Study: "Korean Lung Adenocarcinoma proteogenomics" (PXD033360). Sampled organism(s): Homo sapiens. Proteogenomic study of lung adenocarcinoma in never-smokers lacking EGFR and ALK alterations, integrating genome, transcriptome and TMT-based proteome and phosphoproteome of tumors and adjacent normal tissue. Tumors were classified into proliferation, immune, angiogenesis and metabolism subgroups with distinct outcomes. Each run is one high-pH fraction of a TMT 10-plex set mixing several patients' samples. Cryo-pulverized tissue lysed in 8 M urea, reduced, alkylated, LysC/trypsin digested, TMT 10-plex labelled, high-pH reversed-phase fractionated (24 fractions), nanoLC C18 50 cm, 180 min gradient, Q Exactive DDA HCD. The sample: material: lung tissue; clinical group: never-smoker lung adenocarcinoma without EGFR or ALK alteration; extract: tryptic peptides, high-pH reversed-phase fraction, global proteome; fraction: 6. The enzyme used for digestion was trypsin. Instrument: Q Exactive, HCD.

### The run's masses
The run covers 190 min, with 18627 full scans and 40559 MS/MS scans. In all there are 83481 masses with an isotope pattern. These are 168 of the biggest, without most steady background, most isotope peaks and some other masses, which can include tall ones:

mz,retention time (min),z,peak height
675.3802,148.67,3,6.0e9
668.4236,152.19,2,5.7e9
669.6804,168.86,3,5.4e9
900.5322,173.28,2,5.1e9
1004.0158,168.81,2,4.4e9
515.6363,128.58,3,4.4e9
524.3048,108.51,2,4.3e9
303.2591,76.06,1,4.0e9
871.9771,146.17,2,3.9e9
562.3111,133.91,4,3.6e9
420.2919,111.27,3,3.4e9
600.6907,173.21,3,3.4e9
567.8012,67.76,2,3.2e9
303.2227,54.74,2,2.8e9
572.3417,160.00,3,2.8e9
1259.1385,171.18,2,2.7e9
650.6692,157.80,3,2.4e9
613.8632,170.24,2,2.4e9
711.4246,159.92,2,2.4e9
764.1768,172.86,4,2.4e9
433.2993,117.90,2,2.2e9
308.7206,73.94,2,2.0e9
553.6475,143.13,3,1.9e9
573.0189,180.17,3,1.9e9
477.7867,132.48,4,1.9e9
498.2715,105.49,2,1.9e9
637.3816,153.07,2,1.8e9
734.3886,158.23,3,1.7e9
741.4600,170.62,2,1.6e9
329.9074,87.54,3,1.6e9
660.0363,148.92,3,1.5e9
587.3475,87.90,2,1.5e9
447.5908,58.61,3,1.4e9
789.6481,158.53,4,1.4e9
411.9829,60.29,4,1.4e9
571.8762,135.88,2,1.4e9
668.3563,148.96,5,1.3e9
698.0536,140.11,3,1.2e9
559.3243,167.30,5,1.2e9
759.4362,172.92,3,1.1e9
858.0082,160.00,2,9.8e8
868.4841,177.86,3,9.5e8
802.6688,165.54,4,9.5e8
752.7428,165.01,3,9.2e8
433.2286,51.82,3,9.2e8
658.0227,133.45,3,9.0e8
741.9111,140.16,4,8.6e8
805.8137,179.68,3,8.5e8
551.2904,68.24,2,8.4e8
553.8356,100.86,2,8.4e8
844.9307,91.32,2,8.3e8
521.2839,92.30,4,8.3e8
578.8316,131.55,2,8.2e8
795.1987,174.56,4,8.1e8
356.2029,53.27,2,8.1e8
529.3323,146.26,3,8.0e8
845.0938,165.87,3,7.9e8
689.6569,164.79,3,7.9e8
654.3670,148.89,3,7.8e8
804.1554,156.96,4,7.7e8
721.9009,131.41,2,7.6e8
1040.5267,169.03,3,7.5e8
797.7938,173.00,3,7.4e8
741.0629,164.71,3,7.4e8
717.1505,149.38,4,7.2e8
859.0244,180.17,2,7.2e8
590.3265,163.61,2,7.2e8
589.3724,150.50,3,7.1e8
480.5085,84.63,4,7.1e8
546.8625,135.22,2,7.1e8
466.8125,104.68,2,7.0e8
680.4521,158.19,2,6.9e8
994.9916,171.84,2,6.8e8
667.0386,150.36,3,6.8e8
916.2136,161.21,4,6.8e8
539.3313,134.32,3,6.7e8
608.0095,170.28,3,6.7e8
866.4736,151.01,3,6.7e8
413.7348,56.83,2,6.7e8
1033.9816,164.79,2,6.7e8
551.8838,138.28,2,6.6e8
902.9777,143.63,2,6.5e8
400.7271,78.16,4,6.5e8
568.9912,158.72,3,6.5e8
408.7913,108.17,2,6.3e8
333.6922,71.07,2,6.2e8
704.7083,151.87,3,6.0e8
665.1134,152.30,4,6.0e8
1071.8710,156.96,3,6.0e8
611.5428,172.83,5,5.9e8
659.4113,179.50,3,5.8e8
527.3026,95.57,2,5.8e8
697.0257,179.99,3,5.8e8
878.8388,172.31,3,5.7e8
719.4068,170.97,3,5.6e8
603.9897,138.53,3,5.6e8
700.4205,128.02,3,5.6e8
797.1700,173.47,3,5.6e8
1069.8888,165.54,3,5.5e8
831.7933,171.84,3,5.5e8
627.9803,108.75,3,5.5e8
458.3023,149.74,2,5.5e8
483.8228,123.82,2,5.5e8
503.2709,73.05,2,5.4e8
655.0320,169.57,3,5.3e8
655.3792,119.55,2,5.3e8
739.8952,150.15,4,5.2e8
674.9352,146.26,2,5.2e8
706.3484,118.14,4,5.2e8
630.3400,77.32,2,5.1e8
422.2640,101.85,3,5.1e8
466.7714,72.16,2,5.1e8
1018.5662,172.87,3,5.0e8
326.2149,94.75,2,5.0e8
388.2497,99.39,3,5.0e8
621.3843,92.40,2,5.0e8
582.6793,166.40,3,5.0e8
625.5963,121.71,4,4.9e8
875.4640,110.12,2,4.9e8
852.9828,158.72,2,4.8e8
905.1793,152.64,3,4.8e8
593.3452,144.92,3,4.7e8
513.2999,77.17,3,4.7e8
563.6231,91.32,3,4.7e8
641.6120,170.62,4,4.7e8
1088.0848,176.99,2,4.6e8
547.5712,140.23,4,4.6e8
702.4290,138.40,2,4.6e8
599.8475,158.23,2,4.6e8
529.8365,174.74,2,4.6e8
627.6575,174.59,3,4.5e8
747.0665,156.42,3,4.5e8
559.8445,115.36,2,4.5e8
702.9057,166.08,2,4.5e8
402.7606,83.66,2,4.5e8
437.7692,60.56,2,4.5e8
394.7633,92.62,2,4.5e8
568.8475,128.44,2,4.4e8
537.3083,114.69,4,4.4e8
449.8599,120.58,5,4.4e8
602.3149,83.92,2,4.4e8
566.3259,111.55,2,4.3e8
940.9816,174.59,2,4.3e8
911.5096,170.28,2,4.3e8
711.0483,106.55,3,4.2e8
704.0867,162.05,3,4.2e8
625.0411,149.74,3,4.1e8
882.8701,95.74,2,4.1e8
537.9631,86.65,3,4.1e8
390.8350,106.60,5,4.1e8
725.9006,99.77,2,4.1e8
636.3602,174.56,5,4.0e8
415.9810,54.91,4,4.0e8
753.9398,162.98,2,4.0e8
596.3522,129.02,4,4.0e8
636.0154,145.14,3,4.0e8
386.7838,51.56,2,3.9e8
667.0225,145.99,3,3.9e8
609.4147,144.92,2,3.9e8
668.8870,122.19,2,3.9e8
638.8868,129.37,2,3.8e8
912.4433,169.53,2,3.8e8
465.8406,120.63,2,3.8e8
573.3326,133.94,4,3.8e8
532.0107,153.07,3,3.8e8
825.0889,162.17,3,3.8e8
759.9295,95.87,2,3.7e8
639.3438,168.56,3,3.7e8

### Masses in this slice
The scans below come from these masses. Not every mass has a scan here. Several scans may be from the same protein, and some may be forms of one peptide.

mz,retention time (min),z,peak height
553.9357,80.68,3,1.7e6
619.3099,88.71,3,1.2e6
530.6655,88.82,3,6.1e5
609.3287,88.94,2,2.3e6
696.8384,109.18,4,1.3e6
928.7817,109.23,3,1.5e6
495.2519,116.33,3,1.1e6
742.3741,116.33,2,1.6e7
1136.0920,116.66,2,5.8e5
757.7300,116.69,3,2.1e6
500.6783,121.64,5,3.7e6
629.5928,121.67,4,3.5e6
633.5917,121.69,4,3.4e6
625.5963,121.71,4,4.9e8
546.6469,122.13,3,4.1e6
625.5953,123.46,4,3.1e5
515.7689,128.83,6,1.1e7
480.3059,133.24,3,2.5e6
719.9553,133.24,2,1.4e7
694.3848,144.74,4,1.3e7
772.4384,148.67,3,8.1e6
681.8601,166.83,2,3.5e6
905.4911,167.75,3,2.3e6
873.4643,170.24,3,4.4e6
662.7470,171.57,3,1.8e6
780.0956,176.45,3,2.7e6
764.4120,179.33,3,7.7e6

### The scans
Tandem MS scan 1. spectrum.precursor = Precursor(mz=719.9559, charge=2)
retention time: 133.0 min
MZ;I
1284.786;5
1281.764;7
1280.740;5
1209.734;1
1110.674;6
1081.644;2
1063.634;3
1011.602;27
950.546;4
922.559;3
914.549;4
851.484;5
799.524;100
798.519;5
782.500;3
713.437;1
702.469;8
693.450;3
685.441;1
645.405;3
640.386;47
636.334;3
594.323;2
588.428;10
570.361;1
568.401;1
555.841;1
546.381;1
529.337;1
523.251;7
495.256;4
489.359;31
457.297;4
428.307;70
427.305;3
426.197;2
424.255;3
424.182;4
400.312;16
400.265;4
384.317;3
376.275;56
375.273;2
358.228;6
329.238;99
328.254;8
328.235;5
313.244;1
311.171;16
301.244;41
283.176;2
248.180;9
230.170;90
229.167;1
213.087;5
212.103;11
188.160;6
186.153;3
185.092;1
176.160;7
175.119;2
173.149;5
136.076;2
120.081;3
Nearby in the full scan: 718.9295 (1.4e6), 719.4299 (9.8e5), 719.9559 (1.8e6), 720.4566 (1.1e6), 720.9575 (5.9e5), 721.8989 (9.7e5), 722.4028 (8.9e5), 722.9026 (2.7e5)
Assignments: 376.275 y1 +K(+229.16) | 489.359 y2 +I | 588.428 y3 +V | 702.469 y4 +N | 799.524 y5 +P | 400.265 y5++ | 914.549 y6 +D | 1011.602 y7 +P | 1110.674 y8 +V | 555.841 y8++ | 329.238 b1 +(+229.16)-V | 428.307 b2 +V | 640.386 b4 +PD | 851.484 b6 +PN | 950.546 b7 +V | 1063.634 b8 +I | 685.441 y4-NH3 | 782.500 y5-NH3 | 301.244 a1 | 400.312 a2 | 922.559 a7 | 185.092 int. PD-CO | 212.103 int. PN | 213.087 int. PD | 311.171 int. PNV | 424.182 int. PDPN | 424.255 int. PNVI | 426.197 int. DPNV | 523.251 int. PDPNV | 636.334 int. PDPNVI | 230.170 tag ion
First choice: (+229.16)-VVPDPNVIK(+229.16)
Confidence in the match: 0.99

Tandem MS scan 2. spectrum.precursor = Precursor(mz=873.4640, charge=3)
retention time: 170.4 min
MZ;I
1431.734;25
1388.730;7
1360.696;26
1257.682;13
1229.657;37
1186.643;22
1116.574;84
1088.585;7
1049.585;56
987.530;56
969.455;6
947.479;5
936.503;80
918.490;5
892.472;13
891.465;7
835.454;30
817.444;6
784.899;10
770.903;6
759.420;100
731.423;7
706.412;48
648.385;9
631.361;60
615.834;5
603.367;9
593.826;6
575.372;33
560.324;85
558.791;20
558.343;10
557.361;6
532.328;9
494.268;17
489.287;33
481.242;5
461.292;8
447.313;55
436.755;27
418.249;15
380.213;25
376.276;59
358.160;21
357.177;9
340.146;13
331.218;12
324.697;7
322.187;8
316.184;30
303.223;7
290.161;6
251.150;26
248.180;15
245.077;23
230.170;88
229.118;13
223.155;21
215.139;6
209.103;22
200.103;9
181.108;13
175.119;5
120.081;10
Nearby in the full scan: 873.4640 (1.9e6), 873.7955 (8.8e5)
Assignments: 376.276 y1 +K(+229.16) | 447.313 y2 +A | 575.372 y3 +Q | 706.412 y4 +M | 835.454 y5 +E | 936.503 y6 +T | 1049.585 y7 +L | 1186.643 y8 +H | 593.826 y8++ | 1257.682 y9 +A | 1388.730 y10 +M | 331.218 b1 +(+229.16)-T | 418.249 b2 +S | 489.287 b3 +A | 560.324 b4 +A | 631.361 b5 +A | 759.420 b6 +Q | 987.530 b8 +LD | 1116.574 b9 +E | 1229.657 b10 +L | 1360.696 b11 +M | 1431.734 b12 +A | 784.899 b13++ +H | 557.361 y3-H2O | 558.343 y3-NH3 | 817.444 y5-H2O | 918.490 y6-H2O | 947.479 b16-H2O++ | 303.223 a1 | 461.292 a3 | 532.328 a4 | 603.367 a5 | 731.423 a6 | 1088.585 a9 | 181.108 int. AH-CO | 200.103 int. AQ | 209.103 int. AH | 215.139 int. LT | 223.155 int. HL-CO | 229.118 int. LD | 245.077 int. DE | 251.150 int. HL | 322.187 int. AHL | 340.146 int. MAH | 357.177 int. QLD | 358.160 int. LDE | 481.242 int. HLTE | 230.170 tag ion
First choice: (+229.16)-TSAAAQLDELMAHLTEMQAK(+229.16) selected as M+1
Confidence in the match: 0.99

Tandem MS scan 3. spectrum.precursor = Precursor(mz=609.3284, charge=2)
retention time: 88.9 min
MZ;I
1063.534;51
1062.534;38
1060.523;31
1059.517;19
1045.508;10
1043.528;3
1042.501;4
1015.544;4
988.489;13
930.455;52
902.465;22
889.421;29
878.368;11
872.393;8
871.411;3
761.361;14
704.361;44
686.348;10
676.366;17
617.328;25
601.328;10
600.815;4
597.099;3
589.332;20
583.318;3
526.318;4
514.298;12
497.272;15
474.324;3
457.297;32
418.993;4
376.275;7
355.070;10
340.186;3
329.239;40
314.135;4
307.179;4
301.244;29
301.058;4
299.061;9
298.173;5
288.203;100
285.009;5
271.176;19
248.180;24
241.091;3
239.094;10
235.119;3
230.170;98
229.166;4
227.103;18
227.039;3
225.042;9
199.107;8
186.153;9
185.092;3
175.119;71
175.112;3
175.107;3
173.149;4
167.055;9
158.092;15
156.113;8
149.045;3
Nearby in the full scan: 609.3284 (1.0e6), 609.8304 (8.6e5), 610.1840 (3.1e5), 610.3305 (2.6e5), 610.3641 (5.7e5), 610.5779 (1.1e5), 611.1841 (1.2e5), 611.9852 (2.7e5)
Assignments: 175.119 y1 +R | 288.203 y2 +L | 514.298 y4 +PE | 601.328 y5 +S | 761.361 y6 +C(+57.02) | 889.421 y7 +Q | 329.239 b1 +(+229.16)-V | 457.297 b2 +Q | 617.328 b3 +C(+57.02) | 704.361 b4 +S | 930.455 b6 +PE | 158.092 y1-NH3 | 271.176 y2-NH3 | 497.272 y4-NH3 | 583.318 y5-H2O | 871.411 y7-H2O | 872.393 y7-NH3 | 686.348 b4-H2O | 301.244 a1 | 589.332 a3 | 676.366 a4 | 902.465 a6 | 600.815 precursor-NH3++ | 185.092 int. SP | 199.107 int. PE-CO | 227.103 int. PE | 314.135 int. SPE | 340.186 int. PEL | 230.170 tag ion
First choice: (+229.16)-VQC(+57.02)SPELR
Confidence in the match: 0.99

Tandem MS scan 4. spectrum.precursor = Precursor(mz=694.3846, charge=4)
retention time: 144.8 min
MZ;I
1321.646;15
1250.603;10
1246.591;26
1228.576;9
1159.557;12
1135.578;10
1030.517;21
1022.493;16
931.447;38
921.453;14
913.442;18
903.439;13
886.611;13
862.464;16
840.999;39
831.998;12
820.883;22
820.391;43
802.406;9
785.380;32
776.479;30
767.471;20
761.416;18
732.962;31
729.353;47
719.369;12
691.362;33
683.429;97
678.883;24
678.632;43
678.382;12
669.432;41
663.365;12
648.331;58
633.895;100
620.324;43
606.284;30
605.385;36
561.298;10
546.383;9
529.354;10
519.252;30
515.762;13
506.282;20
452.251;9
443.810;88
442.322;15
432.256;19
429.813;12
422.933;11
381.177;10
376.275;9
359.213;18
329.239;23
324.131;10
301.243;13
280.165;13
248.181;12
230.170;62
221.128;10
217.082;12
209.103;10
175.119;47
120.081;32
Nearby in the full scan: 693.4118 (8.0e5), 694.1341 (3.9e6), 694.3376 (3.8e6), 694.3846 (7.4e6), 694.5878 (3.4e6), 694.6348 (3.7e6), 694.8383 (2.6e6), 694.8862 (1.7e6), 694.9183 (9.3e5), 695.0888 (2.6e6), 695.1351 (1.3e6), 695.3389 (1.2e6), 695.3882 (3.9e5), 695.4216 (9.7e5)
Assignments: 175.119 y1 +R | 519.252 y4 +SQE | 606.284 y5 +S | 719.369 y6 +L | 329.239 b1 +(+229.16)-V | 442.322 b2 +L | 529.354 b3 +S | 886.611 b4 +K(+229.16) | 443.810 b4++ | 605.385 b7++ +PPE | 633.895 b8++ +G | 683.429 b9++ +V | 732.962 b10++ +V | 776.479 b11++ +S | 840.999 b12++ +E | 802.406 y7-CH4SO | 931.447 y8-CH4SO | 1030.517 y9-CH4SO | 1159.557 y10-CH4SO | 1246.591 y11-CH4SO | 767.471 b11-H2O++ | 831.998 b12-H2O++ | 301.243 a1 | 678.382 precursor-CH4SO++++ | 217.082 int. SE | 381.177 int. PPEG | 230.170 tag ion
First choice: (+229.16)-VLSK(+229.16)PPEGVVSEVEM(+15.99)LSSQER
Confidence in the match: 0.90

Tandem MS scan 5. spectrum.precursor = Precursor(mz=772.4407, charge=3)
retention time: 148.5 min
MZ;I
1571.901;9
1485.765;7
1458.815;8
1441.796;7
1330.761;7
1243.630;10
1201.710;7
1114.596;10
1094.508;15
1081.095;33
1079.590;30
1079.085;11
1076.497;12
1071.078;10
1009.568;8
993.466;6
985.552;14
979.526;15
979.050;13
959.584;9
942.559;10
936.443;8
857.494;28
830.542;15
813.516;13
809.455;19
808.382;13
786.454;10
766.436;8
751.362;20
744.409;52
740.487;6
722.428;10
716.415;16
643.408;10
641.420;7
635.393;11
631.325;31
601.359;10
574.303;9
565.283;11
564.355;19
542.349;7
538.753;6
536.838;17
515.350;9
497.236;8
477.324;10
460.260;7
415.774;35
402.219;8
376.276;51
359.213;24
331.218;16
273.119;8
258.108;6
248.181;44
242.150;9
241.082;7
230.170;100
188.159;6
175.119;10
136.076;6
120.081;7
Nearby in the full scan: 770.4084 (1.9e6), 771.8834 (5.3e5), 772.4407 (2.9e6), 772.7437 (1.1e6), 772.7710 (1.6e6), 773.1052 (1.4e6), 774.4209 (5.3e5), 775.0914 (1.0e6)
Assignments: 376.276 y1 +K(+229.16) | 830.542 y5 | 415.774 y5++ | 959.584 y6 +E | 536.838 y7++ +L | 1201.710 y8 +E | 601.359 y8++ | 1330.761 y9 +E | 1458.815 y10 +Q | 1571.901 y11 +L | 786.454 y11++ | 979.050 y15++ | 359.213 b1 +(+229.16)-E | 460.260 b2 +T | 574.303 b3 +N | 631.325 b4 +G | 744.409 b5 +L | 857.494 b6 +L | 985.552 b7 +Q | 1114.596 b8 +E | 1243.630 b9 +E | 1485.765 b11 +LE | 515.350 y2-NH3 | 643.408 y3-NH3 | 813.516 y5-NH3 | 942.559 y6-NH3 | 1441.796 y10-NH3 | 331.218 a1 | 716.415 a5 | 766.436 precursor-H2O+++ | 242.150 int. LQ | 258.108 int. QE | 273.119 int. TNG | 230.170 tag ion
First choice: (+229.16)-ETNGLLQEELEGLQRK(+229.16)
Confidence in the match: 0.99

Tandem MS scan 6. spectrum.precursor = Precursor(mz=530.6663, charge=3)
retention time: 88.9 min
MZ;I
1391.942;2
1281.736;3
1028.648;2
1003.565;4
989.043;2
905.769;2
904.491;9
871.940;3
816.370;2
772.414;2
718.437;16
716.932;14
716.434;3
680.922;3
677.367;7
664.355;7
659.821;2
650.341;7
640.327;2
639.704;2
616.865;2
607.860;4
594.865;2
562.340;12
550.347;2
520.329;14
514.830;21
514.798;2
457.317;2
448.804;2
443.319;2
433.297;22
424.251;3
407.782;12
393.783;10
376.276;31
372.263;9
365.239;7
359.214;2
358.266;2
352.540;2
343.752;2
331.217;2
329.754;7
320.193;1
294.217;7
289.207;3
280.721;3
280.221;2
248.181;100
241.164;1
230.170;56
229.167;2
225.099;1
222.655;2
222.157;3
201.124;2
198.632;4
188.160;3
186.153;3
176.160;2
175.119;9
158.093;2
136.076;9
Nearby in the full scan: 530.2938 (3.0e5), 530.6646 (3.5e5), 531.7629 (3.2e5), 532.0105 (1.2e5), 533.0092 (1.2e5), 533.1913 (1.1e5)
Assignments: 376.276 y1 +K(+229.16) | 562.340 y3 +AD | 677.367 y4 +D | 904.491 y7 +GAV | 1003.565 y8 +V | 294.217 b1++ +(+229.16)-K(+229.16) | 343.752 b2++ +V | 372.263 b3++ +G | 407.782 b4++ +A | 457.317 b5++ +V | 1028.648 b6 +D | 514.830 b6++ | 550.347 b7++ +A | 607.860 b8++ +D | 358.266 y1-H2O | 448.804 b5-NH3++ | 230.170 tag ion
First choice: (+229.16)-K(+229.16)VGAVDADK(+229.16)
Confidence in the match: 0.99

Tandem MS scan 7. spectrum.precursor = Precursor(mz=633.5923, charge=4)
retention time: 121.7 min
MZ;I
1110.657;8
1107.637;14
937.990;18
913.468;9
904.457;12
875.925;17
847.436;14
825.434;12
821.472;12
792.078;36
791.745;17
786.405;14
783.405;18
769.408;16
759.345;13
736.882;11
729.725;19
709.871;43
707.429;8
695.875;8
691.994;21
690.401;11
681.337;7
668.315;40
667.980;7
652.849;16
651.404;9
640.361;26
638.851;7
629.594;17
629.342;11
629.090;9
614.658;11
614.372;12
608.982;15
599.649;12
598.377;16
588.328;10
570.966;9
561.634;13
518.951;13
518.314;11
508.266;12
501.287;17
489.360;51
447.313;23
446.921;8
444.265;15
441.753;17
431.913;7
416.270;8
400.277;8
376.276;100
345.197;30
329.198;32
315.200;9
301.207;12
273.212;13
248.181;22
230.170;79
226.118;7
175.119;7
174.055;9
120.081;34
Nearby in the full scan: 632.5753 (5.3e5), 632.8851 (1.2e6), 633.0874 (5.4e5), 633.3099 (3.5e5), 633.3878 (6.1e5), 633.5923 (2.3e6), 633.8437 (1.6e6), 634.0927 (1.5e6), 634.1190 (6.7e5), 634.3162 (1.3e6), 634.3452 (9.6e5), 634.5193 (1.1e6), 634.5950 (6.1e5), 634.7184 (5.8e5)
Assignments: 376.276 y1 +K(+229.16) | 489.360 y2 +L | 707.429 y3 +W(+31.99) | 821.472 y4 +N | 825.434 y11++ | 937.990 y13++ +PQ | 729.725 y16+++ +VGR | 345.197 b1 +(+229.16)-D | 444.265 b2 +V | 501.287 b3 +G | 329.198 b4++ +R | 441.753 b6++ +PQ | 570.966 b13+++ | 608.982 b14+++ +N | 690.401 y3-NH3 | 640.361 b4-NH3 | 588.328 b9-NH3++ | 652.849 b10-NH3++ | 709.871 b11-NH3++ | 783.405 b12-NH3++ | 847.436 b13-NH3++ | 904.457 b14-NH3++ | 416.270 a2 | 629.090 precursor-H2O++++ | 629.342 precursor-NH3++++ | 226.118 int. PQ | 120.081 immonium F | 230.170 tag ion | 629.594 precursor-NH3++++ M+1
First choice: (+229.16)-DVGRPQPGRENFQNW(+31.99)LK(+229.16)
Confidence in the match: 0.90

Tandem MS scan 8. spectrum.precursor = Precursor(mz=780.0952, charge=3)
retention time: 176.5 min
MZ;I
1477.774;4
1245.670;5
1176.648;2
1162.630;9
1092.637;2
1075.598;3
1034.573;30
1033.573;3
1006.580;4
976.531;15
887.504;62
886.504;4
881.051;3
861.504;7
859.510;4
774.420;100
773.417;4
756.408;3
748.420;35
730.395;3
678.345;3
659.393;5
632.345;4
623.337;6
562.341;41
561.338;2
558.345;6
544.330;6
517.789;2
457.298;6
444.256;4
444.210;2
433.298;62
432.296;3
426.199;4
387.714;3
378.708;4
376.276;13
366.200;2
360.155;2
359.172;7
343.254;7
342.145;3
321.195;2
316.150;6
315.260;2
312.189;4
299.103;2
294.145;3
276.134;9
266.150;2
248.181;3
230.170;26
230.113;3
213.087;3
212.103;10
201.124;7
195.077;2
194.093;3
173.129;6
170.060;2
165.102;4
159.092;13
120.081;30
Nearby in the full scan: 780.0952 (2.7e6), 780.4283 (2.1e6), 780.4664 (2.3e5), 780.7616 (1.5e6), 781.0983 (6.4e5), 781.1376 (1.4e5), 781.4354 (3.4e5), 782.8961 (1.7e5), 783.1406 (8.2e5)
Assignments: 376.276 y1 +K(+229.16) | 433.298 y2 +G | 562.341 y3 +E | 748.420 y4 +W | 861.504 y5 +L | 976.531 y6 +D | 1075.598 y7 +V | 1176.648 y8 +T | 343.254 b1 +(+229.16)-I | 457.298 b2 +N | 558.345 b3 +T | 659.393 b4 +T | 774.420 b5 +D | 887.504 b6 +I | 1034.573 b7 +F | 1162.630 b8 +Q | 1477.774 b11 +TVD | 544.330 y3-H2O | 366.200 y4-NH3++ | 756.408 b5-H2O | 1245.670 b9-H2O | 315.260 a1 | 859.510 a6 | 1006.580 a7 | 173.129 int. TV-CO | 201.124 int. TV | 212.103 int. QT-H2O | 230.113 int. QT | 276.134 int. FQ | 316.150 int. TVD | 444.210 int. QTVD | 120.081 immonium F | 159.092 immonium W | 230.170 tag ion
First choice: (+229.16)-INTTDIFQTVDLWEGK(+229.16)
Confidence in the match: 0.99

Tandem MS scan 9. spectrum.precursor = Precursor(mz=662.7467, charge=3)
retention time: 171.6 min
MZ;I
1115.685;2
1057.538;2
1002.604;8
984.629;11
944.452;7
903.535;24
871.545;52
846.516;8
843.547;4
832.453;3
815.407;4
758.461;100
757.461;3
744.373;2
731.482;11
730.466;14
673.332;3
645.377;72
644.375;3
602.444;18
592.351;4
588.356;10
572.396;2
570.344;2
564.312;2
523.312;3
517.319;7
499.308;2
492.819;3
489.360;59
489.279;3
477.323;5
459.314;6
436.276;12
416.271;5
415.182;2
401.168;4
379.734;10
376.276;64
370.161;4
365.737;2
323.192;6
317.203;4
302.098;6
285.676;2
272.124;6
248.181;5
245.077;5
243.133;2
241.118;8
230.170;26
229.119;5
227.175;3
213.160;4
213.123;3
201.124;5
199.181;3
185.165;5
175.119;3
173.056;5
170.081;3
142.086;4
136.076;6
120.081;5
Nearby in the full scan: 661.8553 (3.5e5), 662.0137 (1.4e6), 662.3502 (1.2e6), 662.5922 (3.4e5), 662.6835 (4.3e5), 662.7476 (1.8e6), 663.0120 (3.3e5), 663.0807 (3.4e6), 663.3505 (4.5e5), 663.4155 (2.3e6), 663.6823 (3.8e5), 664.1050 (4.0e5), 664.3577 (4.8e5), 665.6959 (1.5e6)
Assignments: 376.276 y1 +K(+229.16) | 489.360 y2 +L | 602.444 y3 +I | 731.482 y4 +E | 846.516 y5 +D | 903.535 y6 +G | 1002.604 y7 +V | 1115.685 y8 +I | 317.203 b1 +(+229.16)-S | 416.271 b2 +V | 517.319 b3 +T | 588.356 b4 +A | 645.377 b5 +G | 758.461 b6 +I | 871.545 b7 +I | 984.629 b8 +I | 499.308 b3-H2O | 570.344 b4-H2O | 730.466 a6 | 843.547 a7 | 173.056 int. GD | 185.165 int. IV-CO | 199.181 int. II-CO | 201.124 int. VT | 213.160 int. IV | 227.175 int. II | 243.133 int. EI | 245.077 int. DE | 272.124 int. VGD | 302.098 int. GDE | 401.168 int. VGDE | 415.182 int. GDEI | 230.170 tag ion
First choice: (+229.16)-SVTAGIIIVGDEILK(+229.16)
Confidence in the match: 0.99

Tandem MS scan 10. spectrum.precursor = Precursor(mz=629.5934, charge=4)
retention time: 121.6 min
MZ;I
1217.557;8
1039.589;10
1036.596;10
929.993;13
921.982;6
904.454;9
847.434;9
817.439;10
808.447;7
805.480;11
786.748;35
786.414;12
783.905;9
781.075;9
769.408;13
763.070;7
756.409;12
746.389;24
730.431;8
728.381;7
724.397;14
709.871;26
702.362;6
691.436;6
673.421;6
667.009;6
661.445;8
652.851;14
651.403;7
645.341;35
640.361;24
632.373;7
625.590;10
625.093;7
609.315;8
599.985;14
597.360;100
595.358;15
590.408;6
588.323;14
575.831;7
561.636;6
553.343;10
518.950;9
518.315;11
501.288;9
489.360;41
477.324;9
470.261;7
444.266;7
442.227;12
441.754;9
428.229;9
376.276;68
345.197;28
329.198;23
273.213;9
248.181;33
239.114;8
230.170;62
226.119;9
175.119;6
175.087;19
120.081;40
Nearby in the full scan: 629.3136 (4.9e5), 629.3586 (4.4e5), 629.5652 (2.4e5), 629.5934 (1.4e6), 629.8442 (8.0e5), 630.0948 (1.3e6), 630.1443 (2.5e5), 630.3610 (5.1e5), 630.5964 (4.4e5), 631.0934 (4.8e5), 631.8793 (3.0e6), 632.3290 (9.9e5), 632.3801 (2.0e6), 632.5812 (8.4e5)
Relative to scan 7, this peptide measures about 16.00 Da lighter. Recurring here: that scan's b1, b2, b3, b4++, b6++, y1 and y2. Shifted by that mass, divided by the ion's charge: that scan's y3 to 691.436, y4 to 805.480, y11++ to 817.439, y13++ to 929.993, y16+++ to 724.397.
Assignments: 376.276 y1 +K(+229.16) | 489.360 y2 +L | 691.436 y3 +W(+15.99) | 805.480 y4 +N | 817.439 y11++ | 929.993 y13++ +PQ | 724.397 y16+++ +VGR | 345.197 b1 +(+229.16)-D | 444.266 b2 +V | 501.288 b3 +G | 329.198 b4++ +R | 441.754 b6++ +PQ | 673.421 y3-H2O | 640.361 b4-NH3 | 588.323 b9-NH3++ | 652.851 b10-NH3++ | 709.871 b11-NH3++ | 847.434 b13-NH3++ | 904.454 b14-NH3++ | 625.093 precursor-H2O++++ | 120.081 immonium F | 230.170 tag ion
First choice: (+229.16)-DVGRPQPGRENFQNW(+15.99)LK(+229.16)
Confidence in the match: 0.80
Alternative assignments: (+229.16)-DVGRPQP(+15.99)GRENFQNWLK(+229.16) [0.10]

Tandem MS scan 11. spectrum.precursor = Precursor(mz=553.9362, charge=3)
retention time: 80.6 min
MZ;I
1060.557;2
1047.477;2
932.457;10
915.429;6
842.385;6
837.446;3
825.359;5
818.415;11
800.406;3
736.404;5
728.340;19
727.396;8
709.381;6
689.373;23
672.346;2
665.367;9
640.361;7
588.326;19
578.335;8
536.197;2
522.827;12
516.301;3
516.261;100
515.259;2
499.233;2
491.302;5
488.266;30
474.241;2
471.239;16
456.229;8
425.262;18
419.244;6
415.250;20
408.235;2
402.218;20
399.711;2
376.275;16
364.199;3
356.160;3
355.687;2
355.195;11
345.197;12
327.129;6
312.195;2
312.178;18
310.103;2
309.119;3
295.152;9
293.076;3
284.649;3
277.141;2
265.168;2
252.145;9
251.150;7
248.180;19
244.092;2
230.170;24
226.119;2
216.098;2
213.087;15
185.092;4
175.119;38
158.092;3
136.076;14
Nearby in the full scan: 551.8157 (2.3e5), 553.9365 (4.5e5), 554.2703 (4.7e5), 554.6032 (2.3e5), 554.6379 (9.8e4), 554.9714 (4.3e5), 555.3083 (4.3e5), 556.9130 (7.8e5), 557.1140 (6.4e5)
Assignments: 175.119 y1 +R | 312.178 y2 +H | 425.262 y3 +L | 588.326 y4 +Y | 689.373 y5 +T | 818.415 y6 +E | 932.457 y7 +N | 1047.477 y8 +D | 345.197 b1 +(+229.16)-D | 402.218 b2 +G | 516.261 b3 +N | 728.340 b5 +PD | 842.385 b6 +N | 158.092 y1-NH3 | 295.152 y2-NH3 | 408.235 y3-NH3 | 672.346 y5-NH3 | 800.406 y6-H2O | 915.429 y7-NH3 | 499.233 b3-NH3 | 825.359 b6-NH3 | 488.266 a3 | 185.092 int. PD-CO | 213.087 int. PD | 216.098 int. NE-CO | 244.092 int. NE | 251.150 int. LH | 327.129 int. NPD | 515.259 int. TYLH | 136.076 immonium Y | 230.170 tag ion
First choice: (+229.16)-DGNPDNETYLHR
Confidence in the match: 0.99

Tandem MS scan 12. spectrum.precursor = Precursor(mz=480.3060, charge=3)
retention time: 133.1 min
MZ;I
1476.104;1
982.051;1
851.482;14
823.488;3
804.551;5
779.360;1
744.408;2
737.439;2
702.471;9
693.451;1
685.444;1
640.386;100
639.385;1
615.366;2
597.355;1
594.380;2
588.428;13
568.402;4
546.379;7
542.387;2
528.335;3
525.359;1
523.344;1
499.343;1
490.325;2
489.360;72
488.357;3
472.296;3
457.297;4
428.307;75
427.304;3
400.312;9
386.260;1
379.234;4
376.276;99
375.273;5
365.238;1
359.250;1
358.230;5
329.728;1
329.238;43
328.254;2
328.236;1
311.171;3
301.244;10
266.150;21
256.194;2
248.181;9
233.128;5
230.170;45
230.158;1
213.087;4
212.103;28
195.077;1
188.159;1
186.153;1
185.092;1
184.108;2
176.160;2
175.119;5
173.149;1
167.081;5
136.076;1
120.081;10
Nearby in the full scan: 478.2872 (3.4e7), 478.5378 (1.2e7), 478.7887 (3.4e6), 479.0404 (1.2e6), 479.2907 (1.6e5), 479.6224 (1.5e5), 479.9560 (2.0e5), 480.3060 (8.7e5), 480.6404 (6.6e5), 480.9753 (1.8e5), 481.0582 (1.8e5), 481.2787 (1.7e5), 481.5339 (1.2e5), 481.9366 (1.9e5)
Same neutral mass as scan 1, in a different charge state and at about the same time. Recurring here: scan 1's b1, b2, b4, b6, y1, y2, y3 and y4.
Assignments: 376.276 y1 +K(+229.16) | 489.360 y2 +I | 588.428 y3 +V | 702.471 y4 +N | 329.238 b1 +(+229.16)-V | 428.307 b2 +V | 525.359 b3 +P | 640.386 b4 +D | 737.439 b5 +P | 851.482 b6 +N | 359.250 y1-NH3 | 685.444 y4-NH3 | 301.244 a1 | 400.312 a2 | 823.488 a6 | 184.108 int. PN-CO | 185.092 int. PD-CO | 212.103 int. PN | 213.087 int. PD | 311.171 int. PNV | 230.170 tag ion
First choice: (+229.16)-VVPDPNVIK(+229.16)
Confidence in the match: 0.99

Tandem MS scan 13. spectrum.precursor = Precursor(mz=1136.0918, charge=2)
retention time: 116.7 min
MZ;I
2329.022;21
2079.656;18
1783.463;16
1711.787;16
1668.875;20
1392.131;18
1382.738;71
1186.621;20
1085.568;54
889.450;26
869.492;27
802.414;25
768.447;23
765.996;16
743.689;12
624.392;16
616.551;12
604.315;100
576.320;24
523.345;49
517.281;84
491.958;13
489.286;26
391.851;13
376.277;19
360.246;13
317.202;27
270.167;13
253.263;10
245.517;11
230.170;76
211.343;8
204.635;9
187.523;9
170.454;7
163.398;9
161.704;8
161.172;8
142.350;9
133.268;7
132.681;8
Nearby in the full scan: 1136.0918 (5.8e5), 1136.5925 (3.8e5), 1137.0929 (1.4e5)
Assignments: 376.277 y1 +K(+229.16) | 523.345 y2 +F | 624.392 y3 +T | 768.447 y5 +GS | 869.492 y6 +T | 1382.738 y11 | 317.202 b1 +(+229.16)-S | 517.281 b3 +AE | 604.315 b4 +S | 802.414 b6 +PT | 889.450 b7 +S | 1085.568 b9 +PV | 1186.621 b10 +T | 360.246 a2 | 489.286 a3 | 576.320 a4 | 230.170 tag ion
First choice: (+229.16)-SAESPTSPVTSETGSTFK(+229.16)
Confidence in the match: 0.99

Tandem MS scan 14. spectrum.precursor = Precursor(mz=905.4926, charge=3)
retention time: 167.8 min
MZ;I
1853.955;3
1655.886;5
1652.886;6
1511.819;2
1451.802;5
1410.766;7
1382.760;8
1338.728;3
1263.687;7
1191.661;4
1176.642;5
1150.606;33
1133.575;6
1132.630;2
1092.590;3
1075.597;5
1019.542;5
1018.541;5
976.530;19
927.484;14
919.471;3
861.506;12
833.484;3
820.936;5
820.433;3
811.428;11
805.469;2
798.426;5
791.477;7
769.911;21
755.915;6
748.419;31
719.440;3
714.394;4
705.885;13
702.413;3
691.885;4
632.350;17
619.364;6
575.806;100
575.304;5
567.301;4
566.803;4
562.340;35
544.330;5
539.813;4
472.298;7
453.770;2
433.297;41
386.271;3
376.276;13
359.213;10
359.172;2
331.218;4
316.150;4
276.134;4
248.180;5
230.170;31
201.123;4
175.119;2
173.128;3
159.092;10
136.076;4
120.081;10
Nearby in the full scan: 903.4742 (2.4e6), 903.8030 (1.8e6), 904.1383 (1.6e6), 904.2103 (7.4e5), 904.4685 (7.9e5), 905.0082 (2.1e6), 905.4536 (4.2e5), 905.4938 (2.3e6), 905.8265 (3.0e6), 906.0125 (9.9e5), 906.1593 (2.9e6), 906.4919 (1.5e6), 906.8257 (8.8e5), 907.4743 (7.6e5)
Against scan 8, the neutral mass is about 376.19 Da heavier. Shared peaks include scan 8's y1, y2, y3, y4, y5, y6, y7 and y8. Shifted by that mass: that scan's b1 to 719.440 (b4 here), b2 to 833.484 (b5 here), b5 to 1150.606 (b8 here), b6 to 1263.687 (b9 here), b7 to 1410.766 (b10 here).
Assignments: 376.276 y1 +K(+229.16) | 433.297 y2 +G | 562.340 y3 +E | 748.419 y4 +W | 861.506 y5 +L | 976.530 y6 +D | 1075.597 y7 +V | 1176.642 y8 +T | 386.271 b1 +(+229.16)-R | 719.440 b4 +YGI | 833.484 b5 +N | 1150.606 b8 +TTD | 575.806 b8++ | 1263.687 b9 +I | 632.350 b9++ | 1410.766 b10 +F | 705.885 b10++ | 769.911 b11++ +Q | 820.433 b12++ +T | 1853.955 b14 +VD | 927.484 b14++ | 544.330 y3-H2O | 702.413 b4-NH3 | 1133.575 b8-NH3 | 566.803 b8-H2O++ | 811.428 b12-H2O++ | 1382.760 a10 | 173.128 int. TV-CO | 201.123 int. TV | 276.134 int. FQ | 316.150 int. TVD | 120.081 immonium F | 136.076 immonium Y | 159.092 immonium W | 230.170 tag ion | 567.301 b8-H2O++ M+1 | 820.936 b12++ M+1
First choice: (+229.16)-RYGINTTDIFQTVDLWEGK(+229.16)
Confidence in the match: 0.99

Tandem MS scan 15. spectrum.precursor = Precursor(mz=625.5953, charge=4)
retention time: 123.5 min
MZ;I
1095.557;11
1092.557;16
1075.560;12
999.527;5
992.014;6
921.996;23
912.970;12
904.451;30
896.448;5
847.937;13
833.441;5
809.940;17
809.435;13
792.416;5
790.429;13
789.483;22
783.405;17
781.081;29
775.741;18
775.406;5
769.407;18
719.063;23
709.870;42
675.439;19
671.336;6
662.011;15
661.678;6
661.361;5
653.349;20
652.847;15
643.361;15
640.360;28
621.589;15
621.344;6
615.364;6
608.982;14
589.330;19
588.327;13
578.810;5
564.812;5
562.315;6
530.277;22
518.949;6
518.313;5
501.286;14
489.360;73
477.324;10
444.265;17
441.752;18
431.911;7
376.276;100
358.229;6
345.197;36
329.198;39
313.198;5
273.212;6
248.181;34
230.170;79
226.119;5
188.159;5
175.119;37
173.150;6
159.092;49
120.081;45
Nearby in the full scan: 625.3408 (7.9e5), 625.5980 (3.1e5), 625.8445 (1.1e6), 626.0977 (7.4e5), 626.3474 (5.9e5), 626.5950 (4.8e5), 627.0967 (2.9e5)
Relative to scan 7, the neutral mass is about 31.99 Da lighter. Recurring here: that scan's b1, b2, b3, b4++, b6++, b14+++, y1 and y2. Shifted by that mass, divided by the ion's charge: that scan's y3 to 675.439, y4 to 789.483, y11++ to 809.435, y13++ to 921.996, y16+++ to 719.063.
Assignments: 376.276 y1 +K(+229.16) | 489.360 y2 +L | 675.439 y3 +W | 789.483 y4 +N | 809.435 y11++ | 921.996 y13++ +PQ | 719.063 y16+++ +VGR | 345.197 b1 +(+229.16)-D | 444.265 b2 +V | 501.286 b3 +G | 329.198 b4++ +R | 441.752 b6++ +PQ | 661.361 b10++ | 912.970 b14++ | 608.982 b14+++ | 640.360 b4-NH3 | 588.327 b9-NH3++ | 652.847 b10-NH3++ | 709.870 b11-NH3++ | 783.405 b12-NH3++ | 904.451 b14-NH3++ | 621.344 precursor-NH3++++ | 226.119 int. PQ | 313.198 int. VGR | 120.081 immonium F | 159.092 immonium W | 230.170 tag ion | 653.349 b10-NH3++ M+1 | 809.940 y11++ M+1
First choice: (+229.16)-DVGRPQPGRENFQNWLK(+229.16)
Confidence in the match: 0.99

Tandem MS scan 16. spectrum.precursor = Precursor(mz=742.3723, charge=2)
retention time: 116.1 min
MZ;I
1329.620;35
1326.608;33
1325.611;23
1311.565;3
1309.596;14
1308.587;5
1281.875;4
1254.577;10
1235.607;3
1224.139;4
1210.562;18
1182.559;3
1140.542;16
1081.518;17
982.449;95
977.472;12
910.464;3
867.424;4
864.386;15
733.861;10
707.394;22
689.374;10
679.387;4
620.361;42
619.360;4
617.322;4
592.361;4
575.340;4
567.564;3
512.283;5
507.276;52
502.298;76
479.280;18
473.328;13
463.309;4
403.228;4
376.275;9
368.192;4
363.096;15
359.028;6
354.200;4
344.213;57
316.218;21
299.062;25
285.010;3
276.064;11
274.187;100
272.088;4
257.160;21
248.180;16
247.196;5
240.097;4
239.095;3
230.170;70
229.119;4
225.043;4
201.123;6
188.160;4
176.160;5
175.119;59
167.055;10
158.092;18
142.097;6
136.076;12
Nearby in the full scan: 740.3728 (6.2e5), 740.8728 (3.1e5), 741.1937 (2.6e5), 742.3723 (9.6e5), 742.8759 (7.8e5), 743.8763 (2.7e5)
Assignments: 175.119 y1 +R | 274.187 y2 +V | 403.228 y3 +E | 502.298 y4 +V | 617.322 y5 +D | 864.386 y7 +SC(+57.02) | 977.472 y8 +L | 1140.542 y9 +Y | 344.213 b1 +(+229.16)-N | 507.276 b2 +Y | 620.361 b3 +L | 707.394 b4 +S | 867.424 b5 +C(+57.02) | 982.449 b6 +D | 1081.518 b7 +V | 1210.562 b8 +E | 158.092 y1-NH3 | 257.160 y2-NH3 | 316.218 a1 | 479.280 a2 | 592.361 a3 | 1182.559 a8 | 733.861 precursor-NH3++ | 201.123 int. LS | 229.119 int. VE | 276.064 int. C(+57.02)D | 363.096 int. SC(+57.02)D | 136.076 immonium Y | 230.170 tag ion
First choice: (+229.16)-NYLSC(+57.02)DVEVR
Confidence in the match: 0.99

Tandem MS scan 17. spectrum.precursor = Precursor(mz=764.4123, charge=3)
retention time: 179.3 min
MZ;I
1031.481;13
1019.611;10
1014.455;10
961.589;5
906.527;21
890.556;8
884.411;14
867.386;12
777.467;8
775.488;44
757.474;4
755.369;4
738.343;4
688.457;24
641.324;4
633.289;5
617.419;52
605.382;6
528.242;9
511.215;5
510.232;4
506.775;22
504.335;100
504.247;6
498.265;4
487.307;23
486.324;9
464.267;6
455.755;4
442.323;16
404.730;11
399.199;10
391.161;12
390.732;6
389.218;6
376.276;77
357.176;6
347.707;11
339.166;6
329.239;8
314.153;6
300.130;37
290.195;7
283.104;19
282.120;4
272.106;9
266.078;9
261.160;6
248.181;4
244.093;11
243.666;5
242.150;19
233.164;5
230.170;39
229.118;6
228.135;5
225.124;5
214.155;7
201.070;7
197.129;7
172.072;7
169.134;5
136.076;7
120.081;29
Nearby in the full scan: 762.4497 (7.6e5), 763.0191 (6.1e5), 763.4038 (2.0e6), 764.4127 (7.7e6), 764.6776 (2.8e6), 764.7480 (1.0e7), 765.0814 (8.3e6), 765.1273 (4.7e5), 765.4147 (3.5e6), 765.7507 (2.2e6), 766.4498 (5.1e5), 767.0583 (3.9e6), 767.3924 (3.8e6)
Assignments: 376.276 y1 +K(+229.16) | 504.335 y2 +Q | 617.419 y3 +I | 688.457 y4 +A | 775.488 y5 +S | 906.527 y6 +M | 1019.611 y7 +L | 172.072 b2 +NG | 300.130 b3 +Q | 399.199 b4 +V | 528.242 b5 +E | 641.324 b6 +L | 755.369 b7 +N | 884.411 b8 +E | 1031.481 b9 +F | 486.324 y2-H2O | 487.307 y2-NH3 | 757.474 y5-H2O | 282.120 b3-H2O | 283.104 b3-NH3 | 510.232 b5-H2O | 511.215 b5-NH3 | 738.343 b7-NH3 | 867.386 b8-NH3 | 1014.455 b9-NH3 | 214.155 int. LQ-CO | 228.135 int. QV | 229.118 int. VE | 233.164 int. FL-CO | 242.150 int. LQ | 244.093 int. NE | 261.160 int. FL | 339.166 int. QVE-H2O | 357.176 int. QVE | 389.218 int. FLQ | 391.161 int. NEF | 504.247 int. LNEF | 120.081 immonium F | 230.170 tag ion
First choice: NGQVELNEFLQLMSAIQK(+229.16)
Confidence in the match: 0.99

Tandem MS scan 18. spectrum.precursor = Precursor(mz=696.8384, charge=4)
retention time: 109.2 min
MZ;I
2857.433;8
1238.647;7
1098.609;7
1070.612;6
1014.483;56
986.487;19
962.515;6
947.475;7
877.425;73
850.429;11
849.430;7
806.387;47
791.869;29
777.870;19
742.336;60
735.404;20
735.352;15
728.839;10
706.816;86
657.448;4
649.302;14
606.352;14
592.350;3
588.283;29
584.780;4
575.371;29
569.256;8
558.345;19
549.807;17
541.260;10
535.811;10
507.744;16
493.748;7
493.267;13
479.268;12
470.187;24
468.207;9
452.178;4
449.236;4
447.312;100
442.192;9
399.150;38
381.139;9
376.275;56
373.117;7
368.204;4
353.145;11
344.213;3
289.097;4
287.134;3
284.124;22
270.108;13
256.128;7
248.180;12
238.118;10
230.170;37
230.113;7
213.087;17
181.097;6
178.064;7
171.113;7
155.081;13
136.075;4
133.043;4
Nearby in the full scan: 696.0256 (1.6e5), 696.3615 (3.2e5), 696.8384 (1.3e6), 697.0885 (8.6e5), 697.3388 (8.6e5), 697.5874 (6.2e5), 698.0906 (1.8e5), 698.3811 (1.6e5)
Assignments: 376.275 y1 +K(+229.16) | 447.312 y2 +A | 575.371 y3 +Q | 735.404 y4 +C(+57.02) | 368.204 y4++ | 850.429 y5 +D | 947.475 y6 +P | 344.213 b1 +(+229.16)-N | 588.283 b3 +ED | 735.352 b4 +F | 806.387 b5 +A | 877.425 b6 +A | 1014.483 b7 +H | 507.744 b7++ | 584.780 b9++ +PG | 649.302 b10++ +E | 706.816 b11++ +D | 742.336 b12++ +A | 791.869 b13++ +V | 558.345 y3-NH3 | 986.487 y7-H2O | 493.748 y7-H2O++ | 849.430 a6 | 155.081 int. PG | 171.113 int. AV | 213.087 int. PD | 238.118 int. PTG-H2O | 256.128 int. PTG | 270.108 int. GPD | 284.124 int. PGE | 289.097 int. C(+57.02)Q | 373.117 int. PDC(+57.02) | 399.150 int. PGED | 468.207 int. PTGPD | 470.187 int. PGEDA | 569.256 int. PGEDAV | 133.043 immonium C(cam) | 230.170 tag ion
First choice: (+229.16)-NEDFAAHPGEDAVPTGPDC(+57.02)QAK(+229.16)
Confidence in the match: 0.99

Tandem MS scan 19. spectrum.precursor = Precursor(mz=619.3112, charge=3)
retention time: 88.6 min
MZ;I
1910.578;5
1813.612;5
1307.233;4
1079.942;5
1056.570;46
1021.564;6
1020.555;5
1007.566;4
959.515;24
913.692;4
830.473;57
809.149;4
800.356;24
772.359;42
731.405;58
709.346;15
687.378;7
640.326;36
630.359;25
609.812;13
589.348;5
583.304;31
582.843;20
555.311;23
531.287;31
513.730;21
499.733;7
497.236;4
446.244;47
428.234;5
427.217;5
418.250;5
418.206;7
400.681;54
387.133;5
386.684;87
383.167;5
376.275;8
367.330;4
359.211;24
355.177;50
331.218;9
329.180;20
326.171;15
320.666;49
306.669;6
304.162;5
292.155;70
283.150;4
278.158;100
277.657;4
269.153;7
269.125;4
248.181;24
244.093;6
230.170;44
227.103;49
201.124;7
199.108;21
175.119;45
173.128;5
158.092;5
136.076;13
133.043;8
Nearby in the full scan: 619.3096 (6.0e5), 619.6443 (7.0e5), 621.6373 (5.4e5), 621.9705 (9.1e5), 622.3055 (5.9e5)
Assignments: 175.119 y1 +R | 304.162 y2 +E | 418.206 y3 +N | 531.287 y4 +I | 630.359 y5 +V | 731.405 y6 +T | 830.473 y7 +V | 959.515 y8 +E | 1056.570 y9 +P | 359.211 b1 +(+229.16)-E | 446.244 b2 +S | 583.304 b3 +H | 292.155 b3++ | 640.326 b4 +G | 320.666 b4++ | 800.356 b5 +C(+57.02) | 400.681 b5++ | 513.730 b7++ +PE | 158.092 y1-NH3 | 428.234 b2-H2O | 283.150 b3-H2O++ | 331.218 a1 | 418.250 a2 | 555.311 a3 | 772.359 a5 | 173.128 int. VT-CO | 199.108 int. PE-CO | 201.124 int. VT | 227.103 int. PE | 244.093 int. NE | 326.171 int. PEV | 387.133 int. C(+57.02)PE | 427.217 int. PEVT | 133.043 immonium C(cam) | 230.170 tag ion
First choice: (+229.16)-ESHGC(+57.02)PEVTVINER
Confidence in the match: 0.99

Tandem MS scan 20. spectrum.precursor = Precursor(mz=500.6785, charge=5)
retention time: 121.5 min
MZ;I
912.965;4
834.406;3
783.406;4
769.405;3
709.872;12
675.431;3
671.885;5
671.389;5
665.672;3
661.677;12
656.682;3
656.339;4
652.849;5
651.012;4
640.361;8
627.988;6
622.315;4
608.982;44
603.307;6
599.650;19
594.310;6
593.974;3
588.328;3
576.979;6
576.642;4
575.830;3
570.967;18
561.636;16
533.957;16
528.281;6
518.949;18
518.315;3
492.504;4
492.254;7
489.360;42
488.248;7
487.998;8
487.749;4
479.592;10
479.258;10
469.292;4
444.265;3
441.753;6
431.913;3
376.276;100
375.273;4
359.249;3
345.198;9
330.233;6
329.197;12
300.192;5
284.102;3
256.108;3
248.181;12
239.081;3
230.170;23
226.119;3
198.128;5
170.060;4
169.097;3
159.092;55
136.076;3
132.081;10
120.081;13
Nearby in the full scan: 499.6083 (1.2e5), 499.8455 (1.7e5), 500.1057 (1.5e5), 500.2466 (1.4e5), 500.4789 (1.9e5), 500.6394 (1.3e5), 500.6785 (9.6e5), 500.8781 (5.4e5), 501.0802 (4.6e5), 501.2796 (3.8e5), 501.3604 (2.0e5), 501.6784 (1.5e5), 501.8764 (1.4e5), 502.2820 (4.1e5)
Same neutral mass as scan 15, at another charge, but 2 min earlier. The peaks in common include scan 15's b1, b2, b4++, b6++, b14++, b14+++, y1 and y2.
Assignments: 376.276 y1 +K(+229.16) | 489.360 y2 +L | 345.198 b1 +(+229.16)-D | 444.265 b2 +V | 329.197 b4++ +GR | 441.753 b6++ +PQ | 479.258 b11+++ | 528.281 b12+++ +F | 570.967 b13+++ +Q | 912.965 b14++ +N | 608.982 b14+++ | 359.249 y1-NH3 | 640.361 b4-NH3 | 588.328 b9-NH3++ | 652.849 b10-NH3++ | 709.872 b11-NH3++ | 783.406 b12-NH3++ | 226.119 int. PQ | 120.081 immonium F | 159.092 immonium W | 230.170 tag ion | 479.592 b11+++ M+1
First choice: (+229.16)-DVGRPQPGRENFQNWLK(+229.16)
Confidence in the match: 0.99

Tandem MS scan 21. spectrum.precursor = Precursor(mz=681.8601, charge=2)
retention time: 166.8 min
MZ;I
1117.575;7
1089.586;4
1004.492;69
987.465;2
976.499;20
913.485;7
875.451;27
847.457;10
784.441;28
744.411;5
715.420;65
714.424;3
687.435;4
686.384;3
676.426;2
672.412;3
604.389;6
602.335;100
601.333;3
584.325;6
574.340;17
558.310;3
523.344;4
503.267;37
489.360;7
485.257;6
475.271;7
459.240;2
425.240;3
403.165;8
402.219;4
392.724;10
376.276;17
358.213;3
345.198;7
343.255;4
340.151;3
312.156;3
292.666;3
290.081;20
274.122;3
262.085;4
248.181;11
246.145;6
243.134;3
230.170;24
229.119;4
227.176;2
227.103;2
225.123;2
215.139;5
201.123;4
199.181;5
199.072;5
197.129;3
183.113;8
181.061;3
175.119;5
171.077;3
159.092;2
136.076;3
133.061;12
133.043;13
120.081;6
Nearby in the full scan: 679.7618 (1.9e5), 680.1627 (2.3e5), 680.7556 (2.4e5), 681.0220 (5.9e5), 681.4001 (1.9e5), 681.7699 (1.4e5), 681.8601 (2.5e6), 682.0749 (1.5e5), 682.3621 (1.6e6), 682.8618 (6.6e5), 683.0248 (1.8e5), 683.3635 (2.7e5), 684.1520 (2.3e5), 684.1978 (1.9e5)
Assignments: 133.061 y1 +N | 246.145 y2 +I | 345.198 b1 +(+229.16)-D | 402.219 b2 +G | 503.267 b3 +T | 602.335 b4 +V | 715.420 b5 +L | 875.451 b6 +C(+57.02) | 1004.492 b7 +E | 1117.575 b8 +L | 229.119 y2-NH3 | 485.257 b3-H2O | 584.325 b4-H2O | 475.271 a3 | 574.340 a4 | 847.457 a6 | 976.499 a7 | 1089.586 a8 | 183.113 int. TV-H2O | 199.181 int. LI-CO | 201.123 int. TV | 215.139 int. EL-CO | 225.123 int. EL-H2O | 227.176 int. LI | 243.134 int. EL | 262.085 int. C(+57.02)E-CO | 274.122 int. LC(+57.02) | 290.081 int. C(+57.02)E | 403.165 int. LC(+57.02)E | 133.043 immonium C(cam) | 230.170 tag ion
First choice: (+229.16)-DGTVLC(+57.02)ELIN
Confidence in the match: 0.99

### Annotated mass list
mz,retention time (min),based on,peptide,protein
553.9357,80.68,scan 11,(+229.16)-DGNPDNETYLHR,DDX19B (or a close relative)
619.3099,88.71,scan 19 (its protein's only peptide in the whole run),(+229.16)-ESHGC(+57.02)PEVTVINER,ZFAND1 (rests on one peptide)
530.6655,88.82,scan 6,(+229.16)-K(+229.16)VGAVDADK(+229.16),PDIA6
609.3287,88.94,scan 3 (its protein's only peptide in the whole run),(+229.16)-VQC(+57.02)SPELR,FZD7 (or a close relative) (rests on one peptide)
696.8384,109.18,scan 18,(+229.16)-NEDFAAHPGEDAVPTGPDC(+57.02)QAK(+229.16),AKAP12
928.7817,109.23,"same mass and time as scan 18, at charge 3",(+229.16)-NEDFAAHPGEDAVPTGPDC(+57.02)QAK(+229.16),AKAP12
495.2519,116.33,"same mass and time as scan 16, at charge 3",(+229.16)-NYLSC(+57.02)DVEVR,GPD2
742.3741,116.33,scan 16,(+229.16)-NYLSC(+57.02)DVEVR,GPD2
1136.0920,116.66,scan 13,(+229.16)-SAESPTSPVTSETGSTFK(+229.16),AKAP12
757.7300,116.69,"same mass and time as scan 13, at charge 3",(+229.16)-SAESPTSPVTSETGSTFK(+229.16),AKAP12
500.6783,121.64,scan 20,(+229.16)-DVGRPQPGRENFQNWLK(+229.16),TAGLN2
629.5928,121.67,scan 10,(+229.16)-DVGRPQPGRENFQNW(+15.99)LK(+229.16) (site uncertain),TAGLN2
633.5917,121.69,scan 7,(+229.16)-DVGRPQPGRENFQNW(+31.99)LK(+229.16),TAGLN2
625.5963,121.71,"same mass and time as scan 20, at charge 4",(+229.16)-DVGRPQPGRENFQNWLK(+229.16),TAGLN2
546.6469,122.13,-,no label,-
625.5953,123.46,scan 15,(+229.16)-DVGRPQPGRENFQNWLK(+229.16),TAGLN2
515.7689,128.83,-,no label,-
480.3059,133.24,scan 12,(+229.16)-VVPDPNVIK(+229.16),DDX19B (or a close relative)
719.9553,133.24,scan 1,(+229.16)-VVPDPNVIK(+229.16),DDX19B (or a close relative)
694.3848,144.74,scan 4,(+229.16)-VLSK(+229.16)PPEGVVSEVEM(+15.99)LSSQER,AKAP12
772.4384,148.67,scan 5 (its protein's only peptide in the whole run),(+229.16)-ETNGLLQEELEGLQRK(+229.16),MAD1L1 (rests on one peptide)
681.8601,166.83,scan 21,(+229.16)-DGTVLC(+57.02)ELIN,TAGLN2
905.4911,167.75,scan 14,(+229.16)-RYGINTTDIFQTVDLWEGK(+229.16),TAGLN2
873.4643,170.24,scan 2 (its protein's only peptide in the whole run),(+229.16)-TSAAAQLDELMAHLTEMQAK(+229.16) selected as M+1,LPXN (rests on one peptide)
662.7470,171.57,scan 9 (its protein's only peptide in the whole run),(+229.16)-SVTAGIIIVGDEILK(+229.16),FLAD1 (rests on one peptide)
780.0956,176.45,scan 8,(+229.16)-INTTDIFQTVDLWEGK(+229.16),TAGLN2
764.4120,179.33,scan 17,NGQVELNEFLQLMSAIQK(+229.16),GPD2

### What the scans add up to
- Scans 1, 11 and 12: 2 peptides of ATP-dependent RNA helicase DDX19B (DDX19B, Q9UMR2). These scans cover residues 288-296 and 415-426 of its 479 residues. Each could also come from a close relative.
- Scans 4, 13 and 18: 3 peptides of A-kinase anchor protein 12 (AKAP12, Q02952). These scans cover residues 280-297, 488-508 and 1461-1482 of its 1782 residues.
- Scans 7, 8, 10, 14, 15, 20 and 21: 4 peptides of Transgelin-2 (TAGLN2, P37802). These scans cover residues 41-67 and 102-120 of its 199 residues.
- Scans 16 and 17: 2 peptides of Glycerol-3-phosphate dehydrogenase, mitochondrial (GPD2, P43304). These scans cover residues 381-390 and 676-693 of its 727 residues.